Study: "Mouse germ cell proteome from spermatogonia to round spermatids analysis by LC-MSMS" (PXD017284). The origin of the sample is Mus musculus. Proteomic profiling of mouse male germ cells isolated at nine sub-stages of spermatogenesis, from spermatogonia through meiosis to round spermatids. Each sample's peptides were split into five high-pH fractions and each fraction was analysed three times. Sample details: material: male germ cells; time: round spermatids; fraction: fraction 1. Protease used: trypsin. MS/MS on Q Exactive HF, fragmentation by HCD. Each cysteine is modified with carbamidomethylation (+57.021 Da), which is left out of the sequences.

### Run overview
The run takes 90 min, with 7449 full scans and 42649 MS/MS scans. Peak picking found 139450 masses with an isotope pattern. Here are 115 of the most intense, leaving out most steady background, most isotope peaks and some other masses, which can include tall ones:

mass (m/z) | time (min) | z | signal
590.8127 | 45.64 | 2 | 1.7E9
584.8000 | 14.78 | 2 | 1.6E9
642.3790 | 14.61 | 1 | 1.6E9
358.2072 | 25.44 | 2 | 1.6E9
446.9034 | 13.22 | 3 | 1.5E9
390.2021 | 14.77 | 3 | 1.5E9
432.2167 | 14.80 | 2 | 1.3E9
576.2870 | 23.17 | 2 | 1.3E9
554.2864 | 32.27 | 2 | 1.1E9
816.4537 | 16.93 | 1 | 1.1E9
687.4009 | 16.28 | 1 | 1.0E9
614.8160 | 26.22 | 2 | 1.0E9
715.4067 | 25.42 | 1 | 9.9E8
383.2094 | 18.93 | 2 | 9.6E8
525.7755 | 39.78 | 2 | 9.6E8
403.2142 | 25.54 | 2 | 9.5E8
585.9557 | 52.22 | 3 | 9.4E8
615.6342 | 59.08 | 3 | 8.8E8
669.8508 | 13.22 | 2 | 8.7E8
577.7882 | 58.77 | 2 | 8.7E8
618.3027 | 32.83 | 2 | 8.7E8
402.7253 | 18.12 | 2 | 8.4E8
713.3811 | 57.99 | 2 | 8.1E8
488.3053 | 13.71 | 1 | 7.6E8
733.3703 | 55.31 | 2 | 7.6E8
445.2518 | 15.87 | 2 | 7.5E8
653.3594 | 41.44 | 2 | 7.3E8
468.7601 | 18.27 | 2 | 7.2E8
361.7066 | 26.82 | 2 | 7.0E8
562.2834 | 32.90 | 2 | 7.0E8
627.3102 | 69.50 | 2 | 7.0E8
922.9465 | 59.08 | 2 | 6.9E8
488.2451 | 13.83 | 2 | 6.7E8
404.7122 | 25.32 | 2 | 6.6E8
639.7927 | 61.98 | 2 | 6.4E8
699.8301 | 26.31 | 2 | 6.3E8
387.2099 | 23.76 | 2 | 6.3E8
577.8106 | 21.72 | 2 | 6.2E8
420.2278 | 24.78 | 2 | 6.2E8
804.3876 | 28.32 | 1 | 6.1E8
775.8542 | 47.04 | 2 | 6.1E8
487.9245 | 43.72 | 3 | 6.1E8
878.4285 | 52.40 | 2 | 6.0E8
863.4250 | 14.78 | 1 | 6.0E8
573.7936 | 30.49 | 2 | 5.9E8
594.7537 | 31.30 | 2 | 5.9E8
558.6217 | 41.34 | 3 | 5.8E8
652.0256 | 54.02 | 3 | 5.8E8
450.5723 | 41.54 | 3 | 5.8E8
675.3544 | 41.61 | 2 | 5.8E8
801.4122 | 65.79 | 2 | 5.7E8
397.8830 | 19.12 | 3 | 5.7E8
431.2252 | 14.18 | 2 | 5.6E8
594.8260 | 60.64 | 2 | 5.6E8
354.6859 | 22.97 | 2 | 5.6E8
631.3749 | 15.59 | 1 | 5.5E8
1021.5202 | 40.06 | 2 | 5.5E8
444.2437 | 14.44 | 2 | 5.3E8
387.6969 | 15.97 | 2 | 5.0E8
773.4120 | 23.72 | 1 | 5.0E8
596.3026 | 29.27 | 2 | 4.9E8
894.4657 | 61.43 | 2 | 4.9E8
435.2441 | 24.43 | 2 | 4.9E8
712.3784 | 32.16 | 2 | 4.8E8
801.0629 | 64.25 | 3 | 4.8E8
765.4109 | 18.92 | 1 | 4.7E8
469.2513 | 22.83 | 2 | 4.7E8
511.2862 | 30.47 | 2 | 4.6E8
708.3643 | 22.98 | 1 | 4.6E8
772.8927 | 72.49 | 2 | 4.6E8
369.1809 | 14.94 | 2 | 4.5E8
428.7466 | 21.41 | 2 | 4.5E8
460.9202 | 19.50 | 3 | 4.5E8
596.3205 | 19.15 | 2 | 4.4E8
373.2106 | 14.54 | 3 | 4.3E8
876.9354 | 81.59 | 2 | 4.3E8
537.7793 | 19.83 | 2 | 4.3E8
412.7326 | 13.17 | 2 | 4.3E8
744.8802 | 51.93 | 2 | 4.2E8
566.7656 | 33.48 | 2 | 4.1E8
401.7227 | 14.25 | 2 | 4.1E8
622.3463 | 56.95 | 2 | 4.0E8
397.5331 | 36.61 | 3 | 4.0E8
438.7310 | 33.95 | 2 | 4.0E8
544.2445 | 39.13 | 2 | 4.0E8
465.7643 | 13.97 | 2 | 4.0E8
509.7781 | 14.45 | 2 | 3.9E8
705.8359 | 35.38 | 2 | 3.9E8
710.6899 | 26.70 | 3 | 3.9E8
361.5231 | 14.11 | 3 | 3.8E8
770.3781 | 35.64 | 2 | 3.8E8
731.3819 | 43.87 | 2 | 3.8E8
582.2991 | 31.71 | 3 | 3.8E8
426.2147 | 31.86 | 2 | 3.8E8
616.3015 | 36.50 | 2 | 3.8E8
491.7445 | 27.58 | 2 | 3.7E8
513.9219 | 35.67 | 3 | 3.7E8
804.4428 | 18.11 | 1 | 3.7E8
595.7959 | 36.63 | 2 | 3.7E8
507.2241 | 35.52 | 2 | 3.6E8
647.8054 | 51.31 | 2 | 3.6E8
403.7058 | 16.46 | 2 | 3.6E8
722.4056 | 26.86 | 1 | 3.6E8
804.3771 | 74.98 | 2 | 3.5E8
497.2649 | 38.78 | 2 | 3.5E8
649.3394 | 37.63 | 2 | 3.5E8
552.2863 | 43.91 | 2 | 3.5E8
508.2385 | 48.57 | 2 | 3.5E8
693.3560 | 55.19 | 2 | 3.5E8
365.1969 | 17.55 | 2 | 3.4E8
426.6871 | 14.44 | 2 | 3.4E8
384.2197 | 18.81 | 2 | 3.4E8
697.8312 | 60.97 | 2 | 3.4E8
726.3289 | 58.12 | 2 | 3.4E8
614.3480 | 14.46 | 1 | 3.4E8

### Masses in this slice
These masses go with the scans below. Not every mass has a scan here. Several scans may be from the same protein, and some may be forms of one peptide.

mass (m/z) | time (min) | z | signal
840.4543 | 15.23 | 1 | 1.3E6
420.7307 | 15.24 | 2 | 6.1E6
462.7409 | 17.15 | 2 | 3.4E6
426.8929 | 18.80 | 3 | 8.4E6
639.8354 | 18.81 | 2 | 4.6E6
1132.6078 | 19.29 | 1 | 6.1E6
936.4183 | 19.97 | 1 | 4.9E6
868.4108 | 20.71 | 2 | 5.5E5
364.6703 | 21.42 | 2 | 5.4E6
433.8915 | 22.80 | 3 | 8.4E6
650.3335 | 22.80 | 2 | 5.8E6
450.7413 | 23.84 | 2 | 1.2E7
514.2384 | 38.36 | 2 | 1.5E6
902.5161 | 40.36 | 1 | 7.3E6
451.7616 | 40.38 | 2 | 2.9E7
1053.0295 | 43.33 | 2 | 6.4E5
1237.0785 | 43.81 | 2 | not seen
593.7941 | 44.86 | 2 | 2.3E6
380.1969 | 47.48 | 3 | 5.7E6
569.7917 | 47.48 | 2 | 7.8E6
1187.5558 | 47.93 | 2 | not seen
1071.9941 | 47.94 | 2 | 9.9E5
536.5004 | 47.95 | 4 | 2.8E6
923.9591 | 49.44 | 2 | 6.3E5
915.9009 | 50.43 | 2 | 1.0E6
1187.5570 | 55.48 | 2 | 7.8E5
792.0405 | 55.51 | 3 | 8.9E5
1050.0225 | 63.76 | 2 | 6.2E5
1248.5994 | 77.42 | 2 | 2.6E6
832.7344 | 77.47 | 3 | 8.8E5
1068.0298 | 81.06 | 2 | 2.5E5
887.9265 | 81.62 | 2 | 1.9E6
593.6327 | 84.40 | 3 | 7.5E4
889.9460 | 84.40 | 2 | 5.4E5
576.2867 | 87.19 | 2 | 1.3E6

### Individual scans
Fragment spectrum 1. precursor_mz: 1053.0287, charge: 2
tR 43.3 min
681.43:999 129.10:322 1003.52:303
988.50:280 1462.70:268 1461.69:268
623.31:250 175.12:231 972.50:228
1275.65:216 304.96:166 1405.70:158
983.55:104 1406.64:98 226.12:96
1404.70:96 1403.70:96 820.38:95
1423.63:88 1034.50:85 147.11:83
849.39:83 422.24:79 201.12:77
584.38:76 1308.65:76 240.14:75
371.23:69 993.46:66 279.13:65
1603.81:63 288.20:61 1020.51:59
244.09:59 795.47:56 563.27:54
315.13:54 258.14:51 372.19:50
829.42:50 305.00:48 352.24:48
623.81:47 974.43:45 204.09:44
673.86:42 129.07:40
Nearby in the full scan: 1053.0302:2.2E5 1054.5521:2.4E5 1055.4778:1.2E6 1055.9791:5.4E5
Explained peaks: 681.43 -> y(6) | 129.10 -> y(1)-H2O | 1275.65 -> y(11) | 1405.70 -> y(12) 2nd isotope | 983.55 -> y(9) | 1404.70 -> y(12) isotope | 1403.70 -> y(12) | 1423.63 -> b(12) | 147.11 -> y(1) | 422.24 -> internal-PPVQ | 584.38 -> y(5) | 240.14 -> b(2)-H2O | 371.23 -> y(3)-NH3 | 1603.81 -> y(14) | 795.47 -> y(7) | 258.14 -> b(2) | 372.19 -> b(3)
Peptide matches:
- EKNESLQYETSNPPVQLK isolated at M+1 (0.99)
Source protein: Ligand-dependent nuclear receptor corepressor-like protein (Lcorl, Q3U285)

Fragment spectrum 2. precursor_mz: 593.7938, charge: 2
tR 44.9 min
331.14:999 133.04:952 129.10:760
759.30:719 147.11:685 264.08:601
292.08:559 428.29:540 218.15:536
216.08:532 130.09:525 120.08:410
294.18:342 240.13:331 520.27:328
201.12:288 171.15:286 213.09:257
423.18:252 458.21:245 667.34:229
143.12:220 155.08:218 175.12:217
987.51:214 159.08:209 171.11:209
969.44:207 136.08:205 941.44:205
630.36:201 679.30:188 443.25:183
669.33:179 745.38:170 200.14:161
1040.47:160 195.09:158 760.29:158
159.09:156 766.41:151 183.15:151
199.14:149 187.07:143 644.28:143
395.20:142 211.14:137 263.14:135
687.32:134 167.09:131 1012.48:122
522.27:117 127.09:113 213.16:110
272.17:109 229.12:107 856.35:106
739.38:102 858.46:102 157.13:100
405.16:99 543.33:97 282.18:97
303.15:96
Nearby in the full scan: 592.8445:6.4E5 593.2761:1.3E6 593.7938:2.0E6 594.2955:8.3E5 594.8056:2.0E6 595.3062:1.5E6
Explained peaks: 129.10 -> y(1)-H2O | 759.30 -> b(6) | 147.11 -> y(1) | 428.29 -> y(4) | 218.15 -> y(2) | 130.09 -> y(1)-NH3 | 201.12 -> y(2)-NH3 | 458.21 -> internal-DWR | 159.08 -> a(2) | 969.44 -> b(8) | 941.44 -> a(8) | 443.25 -> y(7)²⁺ | 200.14 -> y(2)-H2O | 1040.47 -> b(9) | 159.09 -> imm W | 187.07 -> b(2) | 644.28 -> b(5) | 1012.48 -> a(9) | 856.35 -> b(7) | 282.18 -> internal-PLA
Peptide matches:
- DADWRDPLAK (0.98)
Source protein: Pre-mRNA-splicing factor CWC22 homolog (Cwc22, Q8C5N3)

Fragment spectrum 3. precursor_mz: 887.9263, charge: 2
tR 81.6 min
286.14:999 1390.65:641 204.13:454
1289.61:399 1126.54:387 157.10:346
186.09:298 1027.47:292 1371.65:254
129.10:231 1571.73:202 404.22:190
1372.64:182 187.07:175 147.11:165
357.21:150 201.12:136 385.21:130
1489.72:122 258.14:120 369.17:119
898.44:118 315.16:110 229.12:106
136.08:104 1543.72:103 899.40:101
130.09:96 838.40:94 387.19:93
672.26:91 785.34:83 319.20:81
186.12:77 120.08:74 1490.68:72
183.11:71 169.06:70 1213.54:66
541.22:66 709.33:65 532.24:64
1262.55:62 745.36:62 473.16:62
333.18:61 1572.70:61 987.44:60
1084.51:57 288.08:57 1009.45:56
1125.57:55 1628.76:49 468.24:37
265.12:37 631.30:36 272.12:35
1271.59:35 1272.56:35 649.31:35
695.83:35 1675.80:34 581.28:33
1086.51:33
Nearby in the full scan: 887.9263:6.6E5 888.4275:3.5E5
Explained peaks: none
Peptide matches: unassigned

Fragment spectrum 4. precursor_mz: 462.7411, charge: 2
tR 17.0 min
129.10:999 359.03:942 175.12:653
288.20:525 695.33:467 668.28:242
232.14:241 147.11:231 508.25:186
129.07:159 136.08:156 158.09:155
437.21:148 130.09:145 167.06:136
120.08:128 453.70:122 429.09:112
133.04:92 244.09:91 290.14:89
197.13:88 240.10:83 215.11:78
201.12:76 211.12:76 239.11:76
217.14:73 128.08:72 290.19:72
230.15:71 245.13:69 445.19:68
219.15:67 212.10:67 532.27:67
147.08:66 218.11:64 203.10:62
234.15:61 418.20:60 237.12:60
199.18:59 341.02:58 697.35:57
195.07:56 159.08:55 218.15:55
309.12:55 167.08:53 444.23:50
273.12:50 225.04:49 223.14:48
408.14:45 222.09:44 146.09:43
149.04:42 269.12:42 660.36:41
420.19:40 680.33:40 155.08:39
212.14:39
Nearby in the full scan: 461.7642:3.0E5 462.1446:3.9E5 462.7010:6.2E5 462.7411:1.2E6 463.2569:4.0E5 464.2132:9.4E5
Explained peaks: 175.12 -> y(1) | 288.20 -> y(2) | 695.33 -> y(5) | 136.08 -> imm Y | 158.09 -> y(1)-NH3 | 230.15 -> b(2) | 532.27 -> y(4) | 408.14 -> internal-YED | 212.14 -> b(2)-H2O
Peptide matches:
- TKYEDLR (0.98)
Source protein: Nucleoside diphosphate kinase homolog 7 (Nme7, Q9QXL8)

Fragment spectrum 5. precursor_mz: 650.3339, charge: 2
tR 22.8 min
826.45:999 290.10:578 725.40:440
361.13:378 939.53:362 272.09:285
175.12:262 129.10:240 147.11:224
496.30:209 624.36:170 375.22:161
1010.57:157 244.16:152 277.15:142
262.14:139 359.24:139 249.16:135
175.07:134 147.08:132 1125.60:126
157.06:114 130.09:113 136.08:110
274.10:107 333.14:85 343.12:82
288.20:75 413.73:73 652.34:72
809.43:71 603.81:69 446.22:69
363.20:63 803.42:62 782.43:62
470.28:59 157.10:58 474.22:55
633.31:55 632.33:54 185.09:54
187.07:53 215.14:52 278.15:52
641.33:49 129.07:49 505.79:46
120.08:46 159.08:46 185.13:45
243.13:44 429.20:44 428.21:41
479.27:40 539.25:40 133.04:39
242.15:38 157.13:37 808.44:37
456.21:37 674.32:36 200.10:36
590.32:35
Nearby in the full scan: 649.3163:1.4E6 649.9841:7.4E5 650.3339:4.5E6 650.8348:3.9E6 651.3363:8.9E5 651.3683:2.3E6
Explained peaks: 826.45 -> y(7) | 290.10 -> b(3) | 725.40 -> y(6) | 361.13 -> b(4) | 939.53 -> y(8) | 272.09 -> b(3)-H2O | 175.12 -> y(1) | 496.30 -> y(4) | 624.36 -> y(5) | 1010.57 -> y(9) | 359.24 -> y(3) | 175.07 -> b(2) | 147.08 -> a(2) | 1125.60 -> y(10) | 157.06 -> b(2)-H2O | 274.10 -> internal-SDA | 333.14 -> a(4) | 343.12 -> b(4)-H2O | 288.20 -> y(2) | 413.73 -> y(7)²⁺ | 809.43 -> y(7)-NH3 | 446.22 -> a(5) | 363.20 -> y(6)²⁺ | 470.28 -> y(8)²⁺ | 474.22 -> b(5) | 187.07 -> internal-DA | 215.14 -> internal-LT | 641.33 -> precursor-H2O²⁺ | 505.79 -> y(9)²⁺ | 159.08 -> internal-DA-CO | 185.13 -> internal-AL | 479.27 -> y(4)-NH3 | 157.13 -> internal-AL-CO | 808.44 -> y(7)-H2O | 456.21 -> b(5)-H2O
Peptide matches:
- SSDALTTQHALR (0.99)
Source protein: Kinesin family member 4, pseudogene (Kif4-ps, A0ABJ3HNY4)

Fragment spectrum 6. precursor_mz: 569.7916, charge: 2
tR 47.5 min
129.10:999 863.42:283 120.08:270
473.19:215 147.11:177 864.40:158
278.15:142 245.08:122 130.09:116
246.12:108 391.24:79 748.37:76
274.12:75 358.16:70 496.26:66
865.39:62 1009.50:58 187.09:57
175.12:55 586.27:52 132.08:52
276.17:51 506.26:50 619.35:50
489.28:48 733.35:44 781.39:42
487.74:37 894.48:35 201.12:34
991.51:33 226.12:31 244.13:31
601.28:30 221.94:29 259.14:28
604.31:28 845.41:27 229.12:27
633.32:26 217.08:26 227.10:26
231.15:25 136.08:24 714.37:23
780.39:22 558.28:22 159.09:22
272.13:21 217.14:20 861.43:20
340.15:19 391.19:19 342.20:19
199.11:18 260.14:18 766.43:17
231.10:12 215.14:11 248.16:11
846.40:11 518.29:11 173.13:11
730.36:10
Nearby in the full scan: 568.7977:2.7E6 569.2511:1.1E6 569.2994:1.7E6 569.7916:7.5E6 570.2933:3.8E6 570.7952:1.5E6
Explained peaks: 129.10 -> y(1)-H2O | 863.42 -> y(7) | 120.08 -> imm F | 473.19 -> internal-DELD | 147.11 -> y(1) | 278.15 -> y(2) | 130.09 -> y(1)-NH3 | 391.24 -> y(3) | 358.16 -> internal-DEL | 496.26 -> y(8)²⁺ | 276.17 -> b(2) | 506.26 -> y(4) | 619.35 -> y(5) | 991.51 -> y(8) | 259.14 -> b(2)-NH3 | 845.41 -> y(7)-H2O | 633.32 -> b(5) | 861.43 -> b(7) | 340.15 -> internal-DEL-H2O | 391.19 -> b(3) | 342.20 -> internal-LDI | 260.14 -> y(2)-H2O | 846.40 -> y(7)-NH3
Peptide matches:
- FKDELDIMK (0.99)
Source protein: Trafficking protein particle complex subunit 6B (Trappc6b, Q9D289)

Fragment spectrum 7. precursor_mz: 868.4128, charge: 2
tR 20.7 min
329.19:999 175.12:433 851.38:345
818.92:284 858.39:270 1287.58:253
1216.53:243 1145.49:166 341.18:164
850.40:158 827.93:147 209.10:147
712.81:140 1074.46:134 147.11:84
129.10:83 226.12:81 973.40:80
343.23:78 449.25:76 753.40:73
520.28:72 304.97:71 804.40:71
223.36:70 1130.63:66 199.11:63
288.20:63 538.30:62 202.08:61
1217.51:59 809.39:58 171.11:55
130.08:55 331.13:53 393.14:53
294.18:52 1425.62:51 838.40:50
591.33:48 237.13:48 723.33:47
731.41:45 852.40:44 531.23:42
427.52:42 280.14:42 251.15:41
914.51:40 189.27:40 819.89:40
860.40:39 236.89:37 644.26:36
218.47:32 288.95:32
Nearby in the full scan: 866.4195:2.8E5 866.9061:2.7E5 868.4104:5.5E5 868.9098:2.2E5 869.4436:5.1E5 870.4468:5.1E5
Explained peaks: 175.12 -> y(1) | 858.39 -> y(7) | 1287.58 -> y(12) | 1216.53 -> y(11) | 1145.49 -> y(10) | 712.81 -> y(13)²⁺ | 1074.46 -> y(9) | 973.40 -> y(8) | 449.25 -> b(4) | 520.28 -> b(5) | 199.11 -> b(2) | 288.20 -> y(2) | 171.11 -> a(2) | 294.18 -> b(3)-H2O | 591.33 -> b(6) | 280.14 -> internal-HAA
Peptide matches:
- TPIHAAATN[+0.9840]GHSECLR (0.99)
Source protein: Serine/threonine-protein phosphatase 6 regulatory ankyrin repeat subunit A (Ankrd28, Q505D1)

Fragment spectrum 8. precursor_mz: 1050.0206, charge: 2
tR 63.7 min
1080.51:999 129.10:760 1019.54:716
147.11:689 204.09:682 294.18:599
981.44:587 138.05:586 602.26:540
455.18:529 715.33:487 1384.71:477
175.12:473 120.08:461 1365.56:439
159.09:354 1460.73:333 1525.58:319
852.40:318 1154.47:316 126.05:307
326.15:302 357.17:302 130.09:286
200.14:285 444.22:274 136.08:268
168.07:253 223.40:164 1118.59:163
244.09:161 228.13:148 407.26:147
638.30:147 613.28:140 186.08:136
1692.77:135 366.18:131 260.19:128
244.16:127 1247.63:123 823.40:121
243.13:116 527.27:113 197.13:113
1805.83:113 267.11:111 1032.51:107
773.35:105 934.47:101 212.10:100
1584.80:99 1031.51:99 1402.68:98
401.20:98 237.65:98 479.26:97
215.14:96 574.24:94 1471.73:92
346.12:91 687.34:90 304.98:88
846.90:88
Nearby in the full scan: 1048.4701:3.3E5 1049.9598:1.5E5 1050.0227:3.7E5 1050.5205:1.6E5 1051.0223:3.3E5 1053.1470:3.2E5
Explained peaks: 1080.51 -> b(9) | 129.10 -> y(1)-H2O | 1019.54 -> y(9) | 147.11 -> y(1) | 294.18 -> y(2) | 981.44 -> b(8) | 602.26 -> b(5) | 455.18 -> b(4) | 715.33 -> b(6) | 1384.71 -> y(12) | 120.08 -> imm F | 852.40 -> b(7) | 326.15 -> b(3) | 130.09 -> y(1)-NH3 | 1118.59 -> y(10) | 407.26 -> y(3) | 613.28 -> internal-PVASEE | 1692.77 -> b(15) | 366.18 -> internal-HEV | 243.13 -> internal-EI | 197.13 -> internal-VP | 267.11 -> internal-HE | 479.26 -> internal-LHEV | 215.14 -> internal-EI-CO | 346.12 -> internal-SEE | 687.34 -> a(6) | 846.90 -> b(15)²⁺
Peptide matches:
- STHEFLHEVPVASEEIFK (0.99)
Source protein: Vacuolar protein sorting-associated protein 16 homolog (Vps16, Q920Q4)

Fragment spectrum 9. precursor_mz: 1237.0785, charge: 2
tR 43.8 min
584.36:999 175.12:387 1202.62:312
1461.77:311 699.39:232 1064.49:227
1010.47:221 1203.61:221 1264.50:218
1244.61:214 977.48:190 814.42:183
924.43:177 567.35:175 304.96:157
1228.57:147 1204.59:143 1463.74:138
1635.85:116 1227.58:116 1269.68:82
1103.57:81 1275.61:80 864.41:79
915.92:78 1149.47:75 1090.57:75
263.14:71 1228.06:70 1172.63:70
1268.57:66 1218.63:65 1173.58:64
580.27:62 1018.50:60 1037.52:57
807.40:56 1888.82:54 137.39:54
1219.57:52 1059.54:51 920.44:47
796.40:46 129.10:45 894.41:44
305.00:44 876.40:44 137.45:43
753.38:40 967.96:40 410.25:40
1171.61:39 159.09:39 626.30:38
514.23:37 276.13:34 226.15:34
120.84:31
Explained peaks: 584.36 -> y(5) | 175.12 -> y(1) | 699.39 -> y(6) | 814.42 -> y(7) | 924.43 -> y(20)²⁺ | 1228.57 -> precursor-NH3²⁺ isotope | 1204.59 -> b(12) | 1227.58 -> precursor-H2O²⁺ | 915.92 -> y(20)-NH3²⁺ | 263.14 -> b(2) | 1228.06 -> precursor-NH3²⁺ | 1018.50 -> b(10) | 1888.82 -> b(20) | 796.40 -> y(7)-H2O | 967.96 -> y(21)²⁺ | 410.25 -> internal-GPVR | 626.30 -> y(13)-NH3²⁺
Peptide matches:
- VYFQSPPGAAGEGPGGADDDGPVRR isolated at M+1 (0.90)
Source protein: Protein phosphatase 1 regulatory subunit 14B (Ppp1r14b, Q62084)

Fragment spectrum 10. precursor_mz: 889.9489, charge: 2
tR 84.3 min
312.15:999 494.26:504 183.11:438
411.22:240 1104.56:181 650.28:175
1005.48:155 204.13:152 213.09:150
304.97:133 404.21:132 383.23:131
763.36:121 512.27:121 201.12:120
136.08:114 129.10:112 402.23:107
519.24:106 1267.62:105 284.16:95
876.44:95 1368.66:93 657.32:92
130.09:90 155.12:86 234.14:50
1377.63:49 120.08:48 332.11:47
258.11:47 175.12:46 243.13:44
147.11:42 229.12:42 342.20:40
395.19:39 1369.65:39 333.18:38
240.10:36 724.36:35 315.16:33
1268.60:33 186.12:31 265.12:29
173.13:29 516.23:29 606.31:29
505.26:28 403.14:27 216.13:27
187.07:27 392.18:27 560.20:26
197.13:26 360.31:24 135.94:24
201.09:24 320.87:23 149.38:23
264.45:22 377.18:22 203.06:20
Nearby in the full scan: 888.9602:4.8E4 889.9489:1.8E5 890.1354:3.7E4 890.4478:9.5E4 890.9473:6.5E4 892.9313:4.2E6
Explained peaks: 312.15 -> b(3) | 494.26 -> b(5)-H2O | 183.11 -> b(2) | 411.22 -> b(4) | 1104.56 -> y(10) | 650.28 -> y(6) | 204.13 -> y(2) | 404.21 -> y(4) | 383.23 -> a(4) | 763.36 -> y(7) | 512.27 -> b(5) | 201.12 -> internal-VT | 136.08 -> imm Y | 129.10 -> y(1)-H2O | 519.24 -> y(5) | 1267.62 -> y(11) | 284.16 -> a(3) | 876.44 -> y(8) | 1368.66 -> y(12) | 657.32 -> b(6)-H2O | 130.09 -> y(1)-NH3 | 155.12 -> a(2) | 258.11 -> internal-AEG | 243.13 -> internal-EL | 147.11 -> y(1) | 229.12 -> internal-EV | 342.20 -> internal-VEL | 333.18 -> y(3) | 240.10 -> internal-AEG-H2O | 315.16 -> y(3)-H2O | 186.12 -> y(2)-H2O | 265.12 -> internal-TY | 173.13 -> internal-VT-CO | 505.26 -> internal-YVEL | 187.07 -> internal-GE | 201.09 -> internal-AE
Peptide matches:
- [+26.0157]-VGEVTYVELLMDAEGK (0.90)
Source protein: Heterogeneous nuclear ribonucleoprotein M (Hnrnpm, Q9D0E1)

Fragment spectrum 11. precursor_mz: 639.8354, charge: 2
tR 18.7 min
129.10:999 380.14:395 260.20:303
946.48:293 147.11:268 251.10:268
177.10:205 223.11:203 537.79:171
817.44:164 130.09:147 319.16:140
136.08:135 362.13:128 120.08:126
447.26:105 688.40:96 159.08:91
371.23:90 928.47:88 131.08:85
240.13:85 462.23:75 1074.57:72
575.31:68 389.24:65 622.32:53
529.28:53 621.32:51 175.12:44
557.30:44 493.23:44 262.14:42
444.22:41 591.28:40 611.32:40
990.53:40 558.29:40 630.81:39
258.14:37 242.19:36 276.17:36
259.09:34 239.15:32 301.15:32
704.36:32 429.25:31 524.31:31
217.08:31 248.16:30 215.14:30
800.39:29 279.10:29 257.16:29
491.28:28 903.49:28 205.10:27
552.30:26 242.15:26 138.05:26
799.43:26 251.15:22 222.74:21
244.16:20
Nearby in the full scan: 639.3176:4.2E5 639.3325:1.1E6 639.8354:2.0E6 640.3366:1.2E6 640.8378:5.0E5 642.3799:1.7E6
Explained peaks: 129.10 -> y(1)-H2O | 946.48 -> y(8) | 147.11 -> y(1) | 177.10 -> a(2) | 537.79 -> y(9)²⁺ | 817.44 -> y(7) | 130.09 -> y(1)-NH3 | 319.16 -> y(3) | 120.08 -> imm F | 447.26 -> y(4) | 688.40 -> y(6) | 928.47 -> y(8)-H2O | 240.13 -> internal-KE-H2O | 462.23 -> b(4) | 1074.57 -> y(9) | 575.31 -> y(5) | 529.28 -> y(9)-NH3²⁺ | 557.30 -> y(5)-H2O | 262.14 -> y(2) | 444.22 -> b(4)-H2O | 591.28 -> b(5) | 558.29 -> y(5)-NH3 | 258.14 -> internal-KE | 276.17 -> internal-FK | 259.09 -> internal-EE | 301.15 -> y(3)-H2O | 704.36 -> b(6) | 429.25 -> y(4)-H2O | 257.16 -> internal-QK | 205.10 -> b(2) | 242.15 -> internal-IQ | 799.43 -> y(7)-H2O
Peptide matches:
- GFKEEIQKGDK (0.99)
Source protein: Bcl-2-associated transcription factor 1 (Bclaf1, Q8K019)

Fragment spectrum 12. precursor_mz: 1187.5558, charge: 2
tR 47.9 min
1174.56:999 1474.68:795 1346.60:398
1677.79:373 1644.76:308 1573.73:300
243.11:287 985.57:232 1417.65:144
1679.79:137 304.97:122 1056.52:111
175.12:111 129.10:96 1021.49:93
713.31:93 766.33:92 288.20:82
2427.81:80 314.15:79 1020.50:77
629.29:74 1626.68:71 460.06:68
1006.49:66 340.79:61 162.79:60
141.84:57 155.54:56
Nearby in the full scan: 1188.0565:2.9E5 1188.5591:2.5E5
Explained peaks: 1174.56 -> y(11) | 1474.68 -> y(15) | 1346.60 -> y(13) | 1644.76 -> y(17) | 1573.73 -> y(16) | 243.11 -> internal-NQ | 1417.65 -> y(14) | 1679.79 -> b(18)-H2O | 713.31 -> b(7)-NH3 | 314.15 -> internal-NQA | 1006.49 -> y(9)
Peptide matches:
- GTISENQAVGAGDPASELRDQAST (0.90)
Source protein: dCTP pyrophosphatase 1 (Dctpp1, Q9QY93)

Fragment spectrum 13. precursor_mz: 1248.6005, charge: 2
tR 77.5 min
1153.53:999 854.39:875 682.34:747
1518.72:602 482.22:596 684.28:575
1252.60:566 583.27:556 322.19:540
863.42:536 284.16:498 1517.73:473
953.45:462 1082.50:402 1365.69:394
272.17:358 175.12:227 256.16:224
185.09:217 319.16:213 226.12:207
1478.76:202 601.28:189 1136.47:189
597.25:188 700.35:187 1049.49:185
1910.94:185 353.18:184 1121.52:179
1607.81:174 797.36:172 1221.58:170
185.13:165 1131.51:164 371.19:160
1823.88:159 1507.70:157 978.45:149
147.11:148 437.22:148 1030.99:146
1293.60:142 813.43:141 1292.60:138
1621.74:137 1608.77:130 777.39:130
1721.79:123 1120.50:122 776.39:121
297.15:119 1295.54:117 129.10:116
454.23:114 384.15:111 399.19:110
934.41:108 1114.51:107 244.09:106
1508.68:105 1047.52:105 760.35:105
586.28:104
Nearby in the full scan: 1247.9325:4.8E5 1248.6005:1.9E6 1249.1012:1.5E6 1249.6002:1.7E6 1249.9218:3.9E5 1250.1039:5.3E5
Explained peaks: 1153.53 -> y(11) | 854.39 -> y(8) | 482.22 -> y(4) | 684.28 -> y(6) | 1252.60 -> y(12) | 953.45 -> y(9) | 1082.50 -> y(10) | 1365.69 -> y(13) | 319.16 -> y(3) | 1478.76 -> y(14) | 597.25 -> y(5) | 1910.94 -> y(18) | 1607.81 -> y(15) | 797.36 -> y(7) | 185.13 -> b(2) | 1131.51 -> b(11) | 1823.88 -> y(17) | 147.11 -> y(1) | 129.10 -> y(1)-H2O | 244.09 -> internal-EN | 586.28 -> b(6)
Peptide matches:
- LAENSASSEELLVAEVGISDYGDK (0.99)
Source protein: Endoplasmic reticulum resident protein 29 (Erp29, P57759)

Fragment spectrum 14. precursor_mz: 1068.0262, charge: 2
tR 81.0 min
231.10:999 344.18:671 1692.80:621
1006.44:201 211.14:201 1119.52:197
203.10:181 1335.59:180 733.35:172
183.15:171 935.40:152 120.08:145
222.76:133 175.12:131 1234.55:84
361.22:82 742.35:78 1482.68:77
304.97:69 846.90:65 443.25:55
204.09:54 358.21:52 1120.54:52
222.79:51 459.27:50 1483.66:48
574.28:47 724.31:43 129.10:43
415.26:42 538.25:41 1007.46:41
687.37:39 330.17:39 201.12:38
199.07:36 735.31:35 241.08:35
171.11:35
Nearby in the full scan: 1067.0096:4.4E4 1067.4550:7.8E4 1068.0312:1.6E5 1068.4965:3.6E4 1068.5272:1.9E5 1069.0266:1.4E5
Explained peaks: 231.10 -> b(2) | 344.18 -> b(3) | 1692.80 -> y(15) | 1006.44 -> y(9) | 211.14 -> internal-PL | 1119.52 -> y(10) | 203.10 -> a(2) | 1335.59 -> y(12) | 733.35 -> y(6) | 183.15 -> internal-PL-CO | 935.40 -> y(8) | 120.08 -> imm F | 175.12 -> y(1) | 1234.55 -> y(11) | 361.22 -> y(3) | 1482.68 -> y(13) | 846.90 -> y(15)²⁺ | 443.25 -> b(4) | 358.21 -> internal-PLF | 574.28 -> internal-PLFTN[+0.9840] | 415.26 -> a(4) | 687.37 -> internal-PLFTN[+0.9840]L | 330.17 -> internal-TN[+0.9840]L
Peptide matches:
- TEIVPLFTN[+0.9840]LASDEQDSVR (0.99)
Source protein: Serine/threonine-protein phosphatase 2A 65 kDa regulatory subunit A beta isoform (Ppp2r1b, Q7TNP2)

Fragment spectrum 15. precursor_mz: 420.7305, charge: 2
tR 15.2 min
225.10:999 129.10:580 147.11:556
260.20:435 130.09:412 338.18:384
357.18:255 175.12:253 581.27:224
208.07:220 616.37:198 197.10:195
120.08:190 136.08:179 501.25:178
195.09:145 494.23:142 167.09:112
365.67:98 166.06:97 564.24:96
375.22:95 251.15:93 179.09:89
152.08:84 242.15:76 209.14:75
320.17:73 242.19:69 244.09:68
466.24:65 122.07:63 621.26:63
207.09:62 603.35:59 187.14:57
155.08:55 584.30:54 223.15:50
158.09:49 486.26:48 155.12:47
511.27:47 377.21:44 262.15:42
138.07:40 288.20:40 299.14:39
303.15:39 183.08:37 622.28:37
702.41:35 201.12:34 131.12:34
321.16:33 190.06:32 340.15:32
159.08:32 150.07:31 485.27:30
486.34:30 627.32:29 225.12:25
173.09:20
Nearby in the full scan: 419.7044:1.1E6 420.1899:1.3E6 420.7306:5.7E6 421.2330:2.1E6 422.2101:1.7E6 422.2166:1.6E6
Explained peaks: 225.10 -> b(2) | 129.10 -> y(1)-H2O | 147.11 -> y(1) | 260.20 -> y(2) | 130.09 -> y(1)-NH3 | 338.18 -> b(3) | 357.18 -> internal-LQD | 581.27 -> b(5) | 616.37 -> y(5) | 197.10 -> a(2) | 494.23 -> internal-HLQD | 564.24 -> b(5)-NH3 | 375.22 -> y(3) | 251.15 -> internal-HL | 242.15 -> internal-LQ | 320.17 -> b(3)-H2O | 242.19 -> y(2)-H2O | 244.09 -> internal-QD | 466.24 -> b(4) | 207.09 -> b(2)-H2O | 223.15 -> internal-HL-CO | 486.26 -> y(4)-NH3 | 377.21 -> y(6)²⁺ | 485.27 -> y(4)-H2O
Peptide matches:
- SHLQDLK (0.99)
Source protein: Septin-9 (Septin12, A0A2R8VJU7)

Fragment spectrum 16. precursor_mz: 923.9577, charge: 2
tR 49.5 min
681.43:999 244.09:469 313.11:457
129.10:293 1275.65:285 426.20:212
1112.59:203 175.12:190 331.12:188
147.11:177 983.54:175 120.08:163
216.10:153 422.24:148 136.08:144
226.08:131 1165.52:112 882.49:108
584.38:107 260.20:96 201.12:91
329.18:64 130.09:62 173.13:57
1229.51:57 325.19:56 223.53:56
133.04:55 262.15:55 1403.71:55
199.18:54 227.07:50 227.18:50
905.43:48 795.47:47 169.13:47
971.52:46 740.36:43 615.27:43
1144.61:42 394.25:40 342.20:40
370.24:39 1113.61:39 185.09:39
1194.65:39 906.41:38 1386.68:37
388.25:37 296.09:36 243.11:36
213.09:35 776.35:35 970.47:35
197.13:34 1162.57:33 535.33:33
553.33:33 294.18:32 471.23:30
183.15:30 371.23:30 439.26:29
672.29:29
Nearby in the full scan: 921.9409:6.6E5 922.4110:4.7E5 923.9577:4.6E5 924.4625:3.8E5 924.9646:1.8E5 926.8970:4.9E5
Explained peaks: 681.43 -> y(6) | 244.09 -> b(2) | 313.11 -> b(3)-H2O | 129.10 -> y(1)-H2O | 1275.65 -> y(11) | 426.20 -> b(4)-H2O | 1112.59 -> y(10) | 331.12 -> b(3) | 147.11 -> y(1) | 983.54 -> y(9) | 216.10 -> a(2) | 422.24 -> internal-PPVQ | 136.08 -> imm Y | 226.08 -> b(2)-H2O | 882.49 -> y(8) | 584.38 -> y(5) | 260.20 -> y(2) | 201.12 -> internal-SL | 329.18 -> internal-SLQ | 130.09 -> y(1)-NH3 | 173.13 -> internal-SL-CO | 325.19 -> internal-PVQ | 1403.71 -> y(12) | 227.07 -> b(2)-NH3 | 795.47 -> y(7) | 169.13 -> internal-PV-CO | 370.24 -> y(3)-H2O | 1386.68 -> y(12)-NH3 | 388.25 -> y(3) | 197.13 -> internal-PV | 294.18 -> internal-PPV
Peptide matches:
- NESLQYETSNPPVQLK (0.99)
Source protein: Ligand-dependent nuclear receptor corepressor-like protein (Lcorl, Q3U285)

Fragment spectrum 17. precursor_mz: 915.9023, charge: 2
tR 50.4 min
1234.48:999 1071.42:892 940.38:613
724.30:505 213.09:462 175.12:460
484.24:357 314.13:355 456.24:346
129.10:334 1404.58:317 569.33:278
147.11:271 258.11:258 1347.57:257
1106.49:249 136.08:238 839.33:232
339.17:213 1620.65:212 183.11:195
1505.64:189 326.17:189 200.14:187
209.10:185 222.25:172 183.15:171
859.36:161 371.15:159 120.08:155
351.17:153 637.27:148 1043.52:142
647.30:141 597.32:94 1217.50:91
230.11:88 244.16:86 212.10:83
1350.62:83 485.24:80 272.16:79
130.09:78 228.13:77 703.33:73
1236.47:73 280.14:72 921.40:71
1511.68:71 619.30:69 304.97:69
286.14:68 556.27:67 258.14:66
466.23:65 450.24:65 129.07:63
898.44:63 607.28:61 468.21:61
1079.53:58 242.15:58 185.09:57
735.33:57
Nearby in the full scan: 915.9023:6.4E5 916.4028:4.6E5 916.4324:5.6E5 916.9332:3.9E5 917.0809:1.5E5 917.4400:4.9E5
Explained peaks: 1234.48 -> y(11) | 1071.42 -> y(10) | 940.38 -> y(9) | 724.30 -> y(7) | 213.09 -> internal-PD | 175.12 -> y(1) | 484.24 -> b(5) | 314.13 -> internal-PDT | 456.24 -> a(5) | 1404.58 -> y(13) | 569.33 -> a(6) | 1347.57 -> y(12) | 136.08 -> imm Y | 839.33 -> y(8) | 1620.65 -> y(15) | 1505.64 -> y(14) | 326.17 -> b(3) | 183.15 -> a(2) | 859.36 -> y(16)²⁺ | 637.27 -> y(6) | 647.30 -> internal-PDTGLY | 597.32 -> b(6) | 272.16 -> internal-TGL | 466.23 -> b(5)-H2O | 185.09 -> internal-PD-CO
Peptide matches:
- LPDTGLYMTDSGTGSCR (0.99)
Source protein: Ligand-dependent nuclear receptor corepressor-like protein (Lcorl, Q3U285)
Further peaks fit a co-eluting peptide: QVQELQGQWQEEAMK, 2+, precursor 916.43. Ions: 147.11 -> y(1) | 228.13 -> b(2) | 485.24 -> b(4) | 607.28 -> y(5) | 735.33 -> y(6) | 1106.49 -> y(9)

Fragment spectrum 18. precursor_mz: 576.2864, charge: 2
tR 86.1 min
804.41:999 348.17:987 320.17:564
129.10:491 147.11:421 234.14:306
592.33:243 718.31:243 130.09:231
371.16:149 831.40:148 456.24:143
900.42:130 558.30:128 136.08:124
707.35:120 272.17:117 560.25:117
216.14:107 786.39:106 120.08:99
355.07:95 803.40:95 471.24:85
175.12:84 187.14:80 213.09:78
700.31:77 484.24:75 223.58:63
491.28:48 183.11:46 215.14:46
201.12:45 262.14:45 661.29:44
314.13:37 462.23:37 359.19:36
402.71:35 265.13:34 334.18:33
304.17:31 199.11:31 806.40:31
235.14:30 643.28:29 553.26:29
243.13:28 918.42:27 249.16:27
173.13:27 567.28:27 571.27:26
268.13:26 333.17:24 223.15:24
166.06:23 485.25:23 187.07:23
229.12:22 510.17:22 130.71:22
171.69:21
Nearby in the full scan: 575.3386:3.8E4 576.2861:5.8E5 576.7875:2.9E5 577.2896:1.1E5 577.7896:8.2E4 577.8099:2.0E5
Explained peaks: 804.41 -> y(8) | 348.17 -> b(3) | 320.17 -> a(3) | 129.10 -> y(1)-H2O | 147.11 -> y(1) | 234.14 -> y(2) | 592.33 -> y(6) | 718.31 -> b(7) | 130.09 -> y(1)-NH3 | 371.16 -> internal-PDTG | 831.40 -> b(8) | 900.42 -> b(9)-H2O | 707.35 -> y(7) | 560.25 -> b(5) | 216.14 -> y(2)-H2O | 786.39 -> y(8)-H2O | 803.40 -> a(8) | 471.24 -> y(9)²⁺ | 213.09 -> internal-PD | 700.31 -> b(7)-H2O | 484.24 -> internal-PDTGI | 491.28 -> y(5) | 183.11 -> a(2) | 201.12 -> internal-IS | 661.29 -> b(6) | 314.13 -> internal-PDT | 462.23 -> y(9)-H2O²⁺ | 402.71 -> y(8)²⁺ | 235.14 -> y(2) isotope | 643.28 -> b(6)-H2O | 918.42 -> b(9) | 173.13 -> internal-IS-CO | 567.28 -> precursor-H2O²⁺ | 571.27 -> internal-PDTGIS
Peptide matches:
- [-17.0265]-QVHPDTGISSK (0.99)
Source protein: Histone H2B type 1-A (H2bc1, P70696) (or a close relative)

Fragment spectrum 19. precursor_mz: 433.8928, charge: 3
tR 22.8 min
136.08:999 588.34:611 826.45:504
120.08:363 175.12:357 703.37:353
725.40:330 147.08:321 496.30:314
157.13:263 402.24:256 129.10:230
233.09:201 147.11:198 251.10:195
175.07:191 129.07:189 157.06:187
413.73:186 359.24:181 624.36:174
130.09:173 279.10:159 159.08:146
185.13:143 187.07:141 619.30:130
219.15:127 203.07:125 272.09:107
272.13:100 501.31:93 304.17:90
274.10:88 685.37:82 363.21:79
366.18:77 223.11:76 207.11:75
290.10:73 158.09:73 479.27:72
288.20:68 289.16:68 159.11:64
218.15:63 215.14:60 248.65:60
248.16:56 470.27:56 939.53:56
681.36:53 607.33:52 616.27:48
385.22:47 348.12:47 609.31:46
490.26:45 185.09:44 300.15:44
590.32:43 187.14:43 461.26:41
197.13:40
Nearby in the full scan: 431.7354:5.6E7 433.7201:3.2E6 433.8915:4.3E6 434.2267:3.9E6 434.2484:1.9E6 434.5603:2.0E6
The same neutral mass as scan 5, in a different charge state and at about the same time. The peaks in common include scan 5's y(4), y(5), y(6), y(6)²⁺, y(7), y(7)²⁺, y(8) and y(8)²⁺.
Explained peaks: 826.45 -> y(7) | 175.12 -> y(1) | 725.40 -> y(6) | 147.08 -> a(2) | 496.30 -> y(4) | 175.07 -> b(2) | 157.06 -> b(2)-H2O | 413.73 -> y(7)²⁺ | 359.24 -> y(3) | 624.36 -> y(5) | 272.09 -> b(3)-H2O | 304.17 -> y(5)-NH3²⁺ | 274.10 -> internal-SDA | 363.21 -> y(6)²⁺ | 290.10 -> b(3) | 158.09 -> y(1)-NH3 | 479.27 -> y(4)-NH3 | 288.20 -> y(2) | 248.65 -> y(4)²⁺ | 470.27 -> y(8)²⁺ | 939.53 -> y(8) | 607.33 -> y(5)-NH3 | 300.15 -> internal-DAL | 461.26 -> y(8)-H2O²⁺
Peptide matches:
- SSDALTTQHALR (0.99)
Source protein: Kinesin family member 4, pseudogene (Kif4-ps, A0ABJ3HNY4)

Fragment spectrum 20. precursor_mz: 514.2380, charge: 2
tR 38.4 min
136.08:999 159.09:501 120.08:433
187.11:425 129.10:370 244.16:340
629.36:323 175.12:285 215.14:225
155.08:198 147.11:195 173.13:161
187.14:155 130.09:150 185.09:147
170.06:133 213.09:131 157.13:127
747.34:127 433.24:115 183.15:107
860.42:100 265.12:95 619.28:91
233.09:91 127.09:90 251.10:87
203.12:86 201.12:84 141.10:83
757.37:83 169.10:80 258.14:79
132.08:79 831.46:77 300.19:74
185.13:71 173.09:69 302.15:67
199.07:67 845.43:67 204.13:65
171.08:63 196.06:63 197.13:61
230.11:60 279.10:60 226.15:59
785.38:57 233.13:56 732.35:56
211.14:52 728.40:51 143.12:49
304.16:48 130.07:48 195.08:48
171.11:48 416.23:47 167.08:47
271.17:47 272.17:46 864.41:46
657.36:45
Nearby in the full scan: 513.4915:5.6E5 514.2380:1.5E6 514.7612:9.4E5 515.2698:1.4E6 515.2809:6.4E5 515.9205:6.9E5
Explained peaks: 136.08 -> imm Y | 129.10 -> y(1)-H2O | 244.16 -> y(2) | 147.11 -> y(1) | 130.09 -> y(1)-NH3 | 251.10 -> a(2) | 279.10 -> b(2) | 226.15 -> y(2)-H2O | 732.35 -> y(6)-NH3 | 864.41 -> y(7)
Peptide matches:
- YDYDNLPK (0.98)
Source protein: Polypeptide N-acetylgalactosaminyltransferase 12 (Galnt12, Q8BGT9)

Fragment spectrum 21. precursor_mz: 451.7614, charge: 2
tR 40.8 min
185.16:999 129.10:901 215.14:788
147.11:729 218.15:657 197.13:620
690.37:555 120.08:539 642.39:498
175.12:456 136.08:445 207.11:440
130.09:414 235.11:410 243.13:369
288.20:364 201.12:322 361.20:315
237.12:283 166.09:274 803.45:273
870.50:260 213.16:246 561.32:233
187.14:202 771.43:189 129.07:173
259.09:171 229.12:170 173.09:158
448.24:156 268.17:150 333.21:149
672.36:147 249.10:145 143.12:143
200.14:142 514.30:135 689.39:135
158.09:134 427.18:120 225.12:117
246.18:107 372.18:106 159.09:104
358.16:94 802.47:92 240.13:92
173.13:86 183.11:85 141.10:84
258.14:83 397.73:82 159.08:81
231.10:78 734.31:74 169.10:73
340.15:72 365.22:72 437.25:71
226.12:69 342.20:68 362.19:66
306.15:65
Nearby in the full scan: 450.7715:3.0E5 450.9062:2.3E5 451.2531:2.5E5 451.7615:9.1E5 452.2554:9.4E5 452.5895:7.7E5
Explained peaks: 185.16 -> a(2) | 129.10 -> y(1)-H2O | 147.11 -> y(1) | 690.37 -> y(6) | 130.09 -> y(1)-NH3 | 803.45 -> y(7) | 213.16 -> b(2) | 561.32 -> y(5) | 448.24 -> y(4) | 333.21 -> y(3) | 672.36 -> y(6)-H2O | 246.18 -> y(2) | 358.16 -> internal-ELD | 340.15 -> internal-ELD-H2O | 342.20 -> b(3)
Peptide matches:
- VLELDSVK (0.99)
Source protein: Serine/threonine-protein phosphatase 2A 65 kDa regulatory subunit A beta isoform (Ppp2r1b, Q7TNP2)

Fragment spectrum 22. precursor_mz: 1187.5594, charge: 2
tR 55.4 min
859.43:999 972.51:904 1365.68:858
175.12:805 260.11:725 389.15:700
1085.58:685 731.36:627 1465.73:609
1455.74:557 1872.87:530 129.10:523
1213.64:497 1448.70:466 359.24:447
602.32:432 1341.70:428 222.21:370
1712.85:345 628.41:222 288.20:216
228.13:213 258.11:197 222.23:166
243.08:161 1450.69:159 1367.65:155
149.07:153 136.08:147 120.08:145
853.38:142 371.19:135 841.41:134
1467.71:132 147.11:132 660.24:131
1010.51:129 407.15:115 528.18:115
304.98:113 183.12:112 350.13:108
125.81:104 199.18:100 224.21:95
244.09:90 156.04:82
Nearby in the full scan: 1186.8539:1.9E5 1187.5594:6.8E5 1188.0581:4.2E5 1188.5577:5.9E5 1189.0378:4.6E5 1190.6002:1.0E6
Explained peaks: 859.43 -> y(7) | 972.51 -> y(8) | 175.12 -> y(1) | 260.11 -> b(2) | 389.15 -> b(3) | 1085.58 -> y(9) | 731.36 -> y(6) | 1455.74 -> y(12) | 1872.87 -> y(15) | 1213.64 -> y(10) | 359.24 -> y(3) | 602.32 -> y(5) | 1341.70 -> y(11) | 1712.85 -> y(14) | 288.20 -> y(2) | 258.11 -> internal-QE | 243.08 -> b(2)-NH3 | 841.41 -> y(7)-H2O | 244.09 -> internal-EN
Peptide matches:
- MQELCEQNQQLLQENEAIR (0.99)
Source protein: Kinesin family member 4, pseudogene (Kif4-ps, A0ABJ3HNY4)

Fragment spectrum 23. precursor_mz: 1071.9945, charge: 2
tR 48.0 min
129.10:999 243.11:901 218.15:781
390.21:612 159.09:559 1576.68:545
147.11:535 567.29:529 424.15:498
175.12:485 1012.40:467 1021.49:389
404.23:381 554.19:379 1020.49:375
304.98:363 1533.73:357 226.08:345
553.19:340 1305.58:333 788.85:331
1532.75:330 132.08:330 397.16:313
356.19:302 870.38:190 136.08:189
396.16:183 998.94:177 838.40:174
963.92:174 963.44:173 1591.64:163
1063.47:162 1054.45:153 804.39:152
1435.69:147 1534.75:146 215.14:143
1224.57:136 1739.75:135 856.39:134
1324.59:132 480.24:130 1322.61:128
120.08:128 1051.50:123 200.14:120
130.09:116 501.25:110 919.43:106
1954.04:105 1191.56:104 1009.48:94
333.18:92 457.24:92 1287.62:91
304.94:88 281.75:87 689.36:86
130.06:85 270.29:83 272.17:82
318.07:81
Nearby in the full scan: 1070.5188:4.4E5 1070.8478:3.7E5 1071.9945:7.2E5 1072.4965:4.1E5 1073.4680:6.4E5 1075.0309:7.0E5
Explained peaks: 129.10 -> y(1)-H2O | 218.15 -> y(2) | 159.09 -> imm W | 1576.68 -> b(13) | 147.11 -> y(1) | 567.29 -> y(4) | 404.23 -> y(3) | 1305.58 -> b(10) | 788.85 -> b(13)²⁺ | 870.38 -> b(14)²⁺ | 136.08 -> imm Y | 998.94 -> b(16)²⁺ | 838.40 -> y(7) | 1063.47 -> precursor-NH3²⁺ | 804.39 -> b(6) | 1224.57 -> y(10) | 1739.75 -> b(14) | 120.08 -> imm F | 200.14 -> y(2)-H2O | 130.09 -> y(1)-NH3 | 919.43 -> b(7)
Peptide matches:
- KYFLHDDRDDGVDYWAK (0.90)
Source protein: Bcl-2-associated transcription factor 1 (Bclaf1, Q8K019)

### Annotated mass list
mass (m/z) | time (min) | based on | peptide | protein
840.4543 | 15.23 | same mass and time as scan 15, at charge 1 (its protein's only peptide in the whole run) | SHLQDLK | Septin12 (rests on one peptide)
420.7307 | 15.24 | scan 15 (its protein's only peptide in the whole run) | SHLQDLK | Septin12 (rests on one peptide)
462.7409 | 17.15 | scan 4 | TKYEDLR | Nme7
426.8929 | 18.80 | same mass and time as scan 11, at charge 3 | GFKEEIQKGDK | Bclaf1
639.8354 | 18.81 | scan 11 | GFKEEIQKGDK | Bclaf1
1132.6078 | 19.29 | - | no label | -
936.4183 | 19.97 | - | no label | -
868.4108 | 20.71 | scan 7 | TPIHAAATN[+0.9840]GHSECLR | Ankrd28
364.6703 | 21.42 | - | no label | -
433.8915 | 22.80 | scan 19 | SSDALTTQHALR | Kif4-ps
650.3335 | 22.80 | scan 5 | SSDALTTQHALR | Kif4-ps
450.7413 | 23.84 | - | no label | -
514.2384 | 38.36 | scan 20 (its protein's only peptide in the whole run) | YDYDNLPK | Galnt12 (rests on one peptide)
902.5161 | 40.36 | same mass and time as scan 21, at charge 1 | VLELDSVK | Ppp2r1b
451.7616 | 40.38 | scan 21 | VLELDSVK | Ppp2r1b
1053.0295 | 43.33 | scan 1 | EKNESLQYETSNPPVQLK isolated at M+1 | Lcorl
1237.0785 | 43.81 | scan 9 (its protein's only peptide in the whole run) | VYFQSPPGAAGEGPGGADDDGPVRR isolated at M+1 | Ppp1r14b (rests on one peptide)
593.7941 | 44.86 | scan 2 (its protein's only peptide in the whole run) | DADWRDPLAK | Cwc22 (rests on one peptide)
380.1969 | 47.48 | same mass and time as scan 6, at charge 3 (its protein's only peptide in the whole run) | FKDELDIMK | Trappc6b (rests on one peptide)
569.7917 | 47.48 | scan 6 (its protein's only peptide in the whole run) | FKDELDIMK | Trappc6b (rests on one peptide)
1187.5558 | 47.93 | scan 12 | GTISENQAVGAGDPASELRDQAST | Dctpp1
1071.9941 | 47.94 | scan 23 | KYFLHDDRDDGVDYWAK | Bclaf1
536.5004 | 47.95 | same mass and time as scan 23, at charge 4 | KYFLHDDRDDGVDYWAK | Bclaf1
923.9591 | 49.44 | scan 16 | NESLQYETSNPPVQLK | Lcorl
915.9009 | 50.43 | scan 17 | LPDTGLYMTDSGTGSCR | Lcorl
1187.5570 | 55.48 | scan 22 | MQELCEQNQQLLQENEAIR | Kif4-ps
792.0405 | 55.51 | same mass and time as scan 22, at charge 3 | MQELCEQNQQLLQENEAIR | Kif4-ps
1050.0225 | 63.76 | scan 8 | STHEFLHEVPVASEEIFK | Vps16
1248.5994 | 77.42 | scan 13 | LAENSASSEELLVAEVGISDYGDK | Erp29
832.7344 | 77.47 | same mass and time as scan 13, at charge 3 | LAENSASSEELLVAEVGISDYGDK | Erp29
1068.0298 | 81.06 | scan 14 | TEIVPLFTN[+0.9840]LASDEQDSVR | Ppp2r1b
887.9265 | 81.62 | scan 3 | no label | -
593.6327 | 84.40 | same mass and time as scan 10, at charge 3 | [+26.0157]-VGEVTYVELLMDAEGK | Hnrnpm
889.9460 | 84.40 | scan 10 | [+26.0157]-VGEVTYVELLMDAEGK | Hnrnpm
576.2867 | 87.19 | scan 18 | [-17.0265]-QVHPDTGISSK | H2bc1 (or a close relative)

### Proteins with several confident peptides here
- Scans 1, 16 and 17: 3 peptides of Ligand-dependent nuclear receptor corepressor-like protein (Lcorl, Q3U285). These scans cover residues 395-412 and 578-594 of its 600 residues.
- Scans 5, 19 and 22: 2 peptides of Kinesin family member 4, pseudogene (Kif4-ps, A0ABJ3HNY4). These scans cover residues 502-513 and 968-986 of its 1221 residues.
- Scans 11 and 23: 2 peptides of Bcl-2-associated transcription factor 1 (Bclaf1, Q8K019). These scans cover residues 672-682 and 844-860 of its 919 residues.
- Scans 14 and 21: 2 peptides of Serine/threonine-protein phosphatase 2A 65 kDa regulatory subunit A beta isoform (Ppp2r1b, Q7TNP2). These scans cover residues 207-233 of its 601 residues.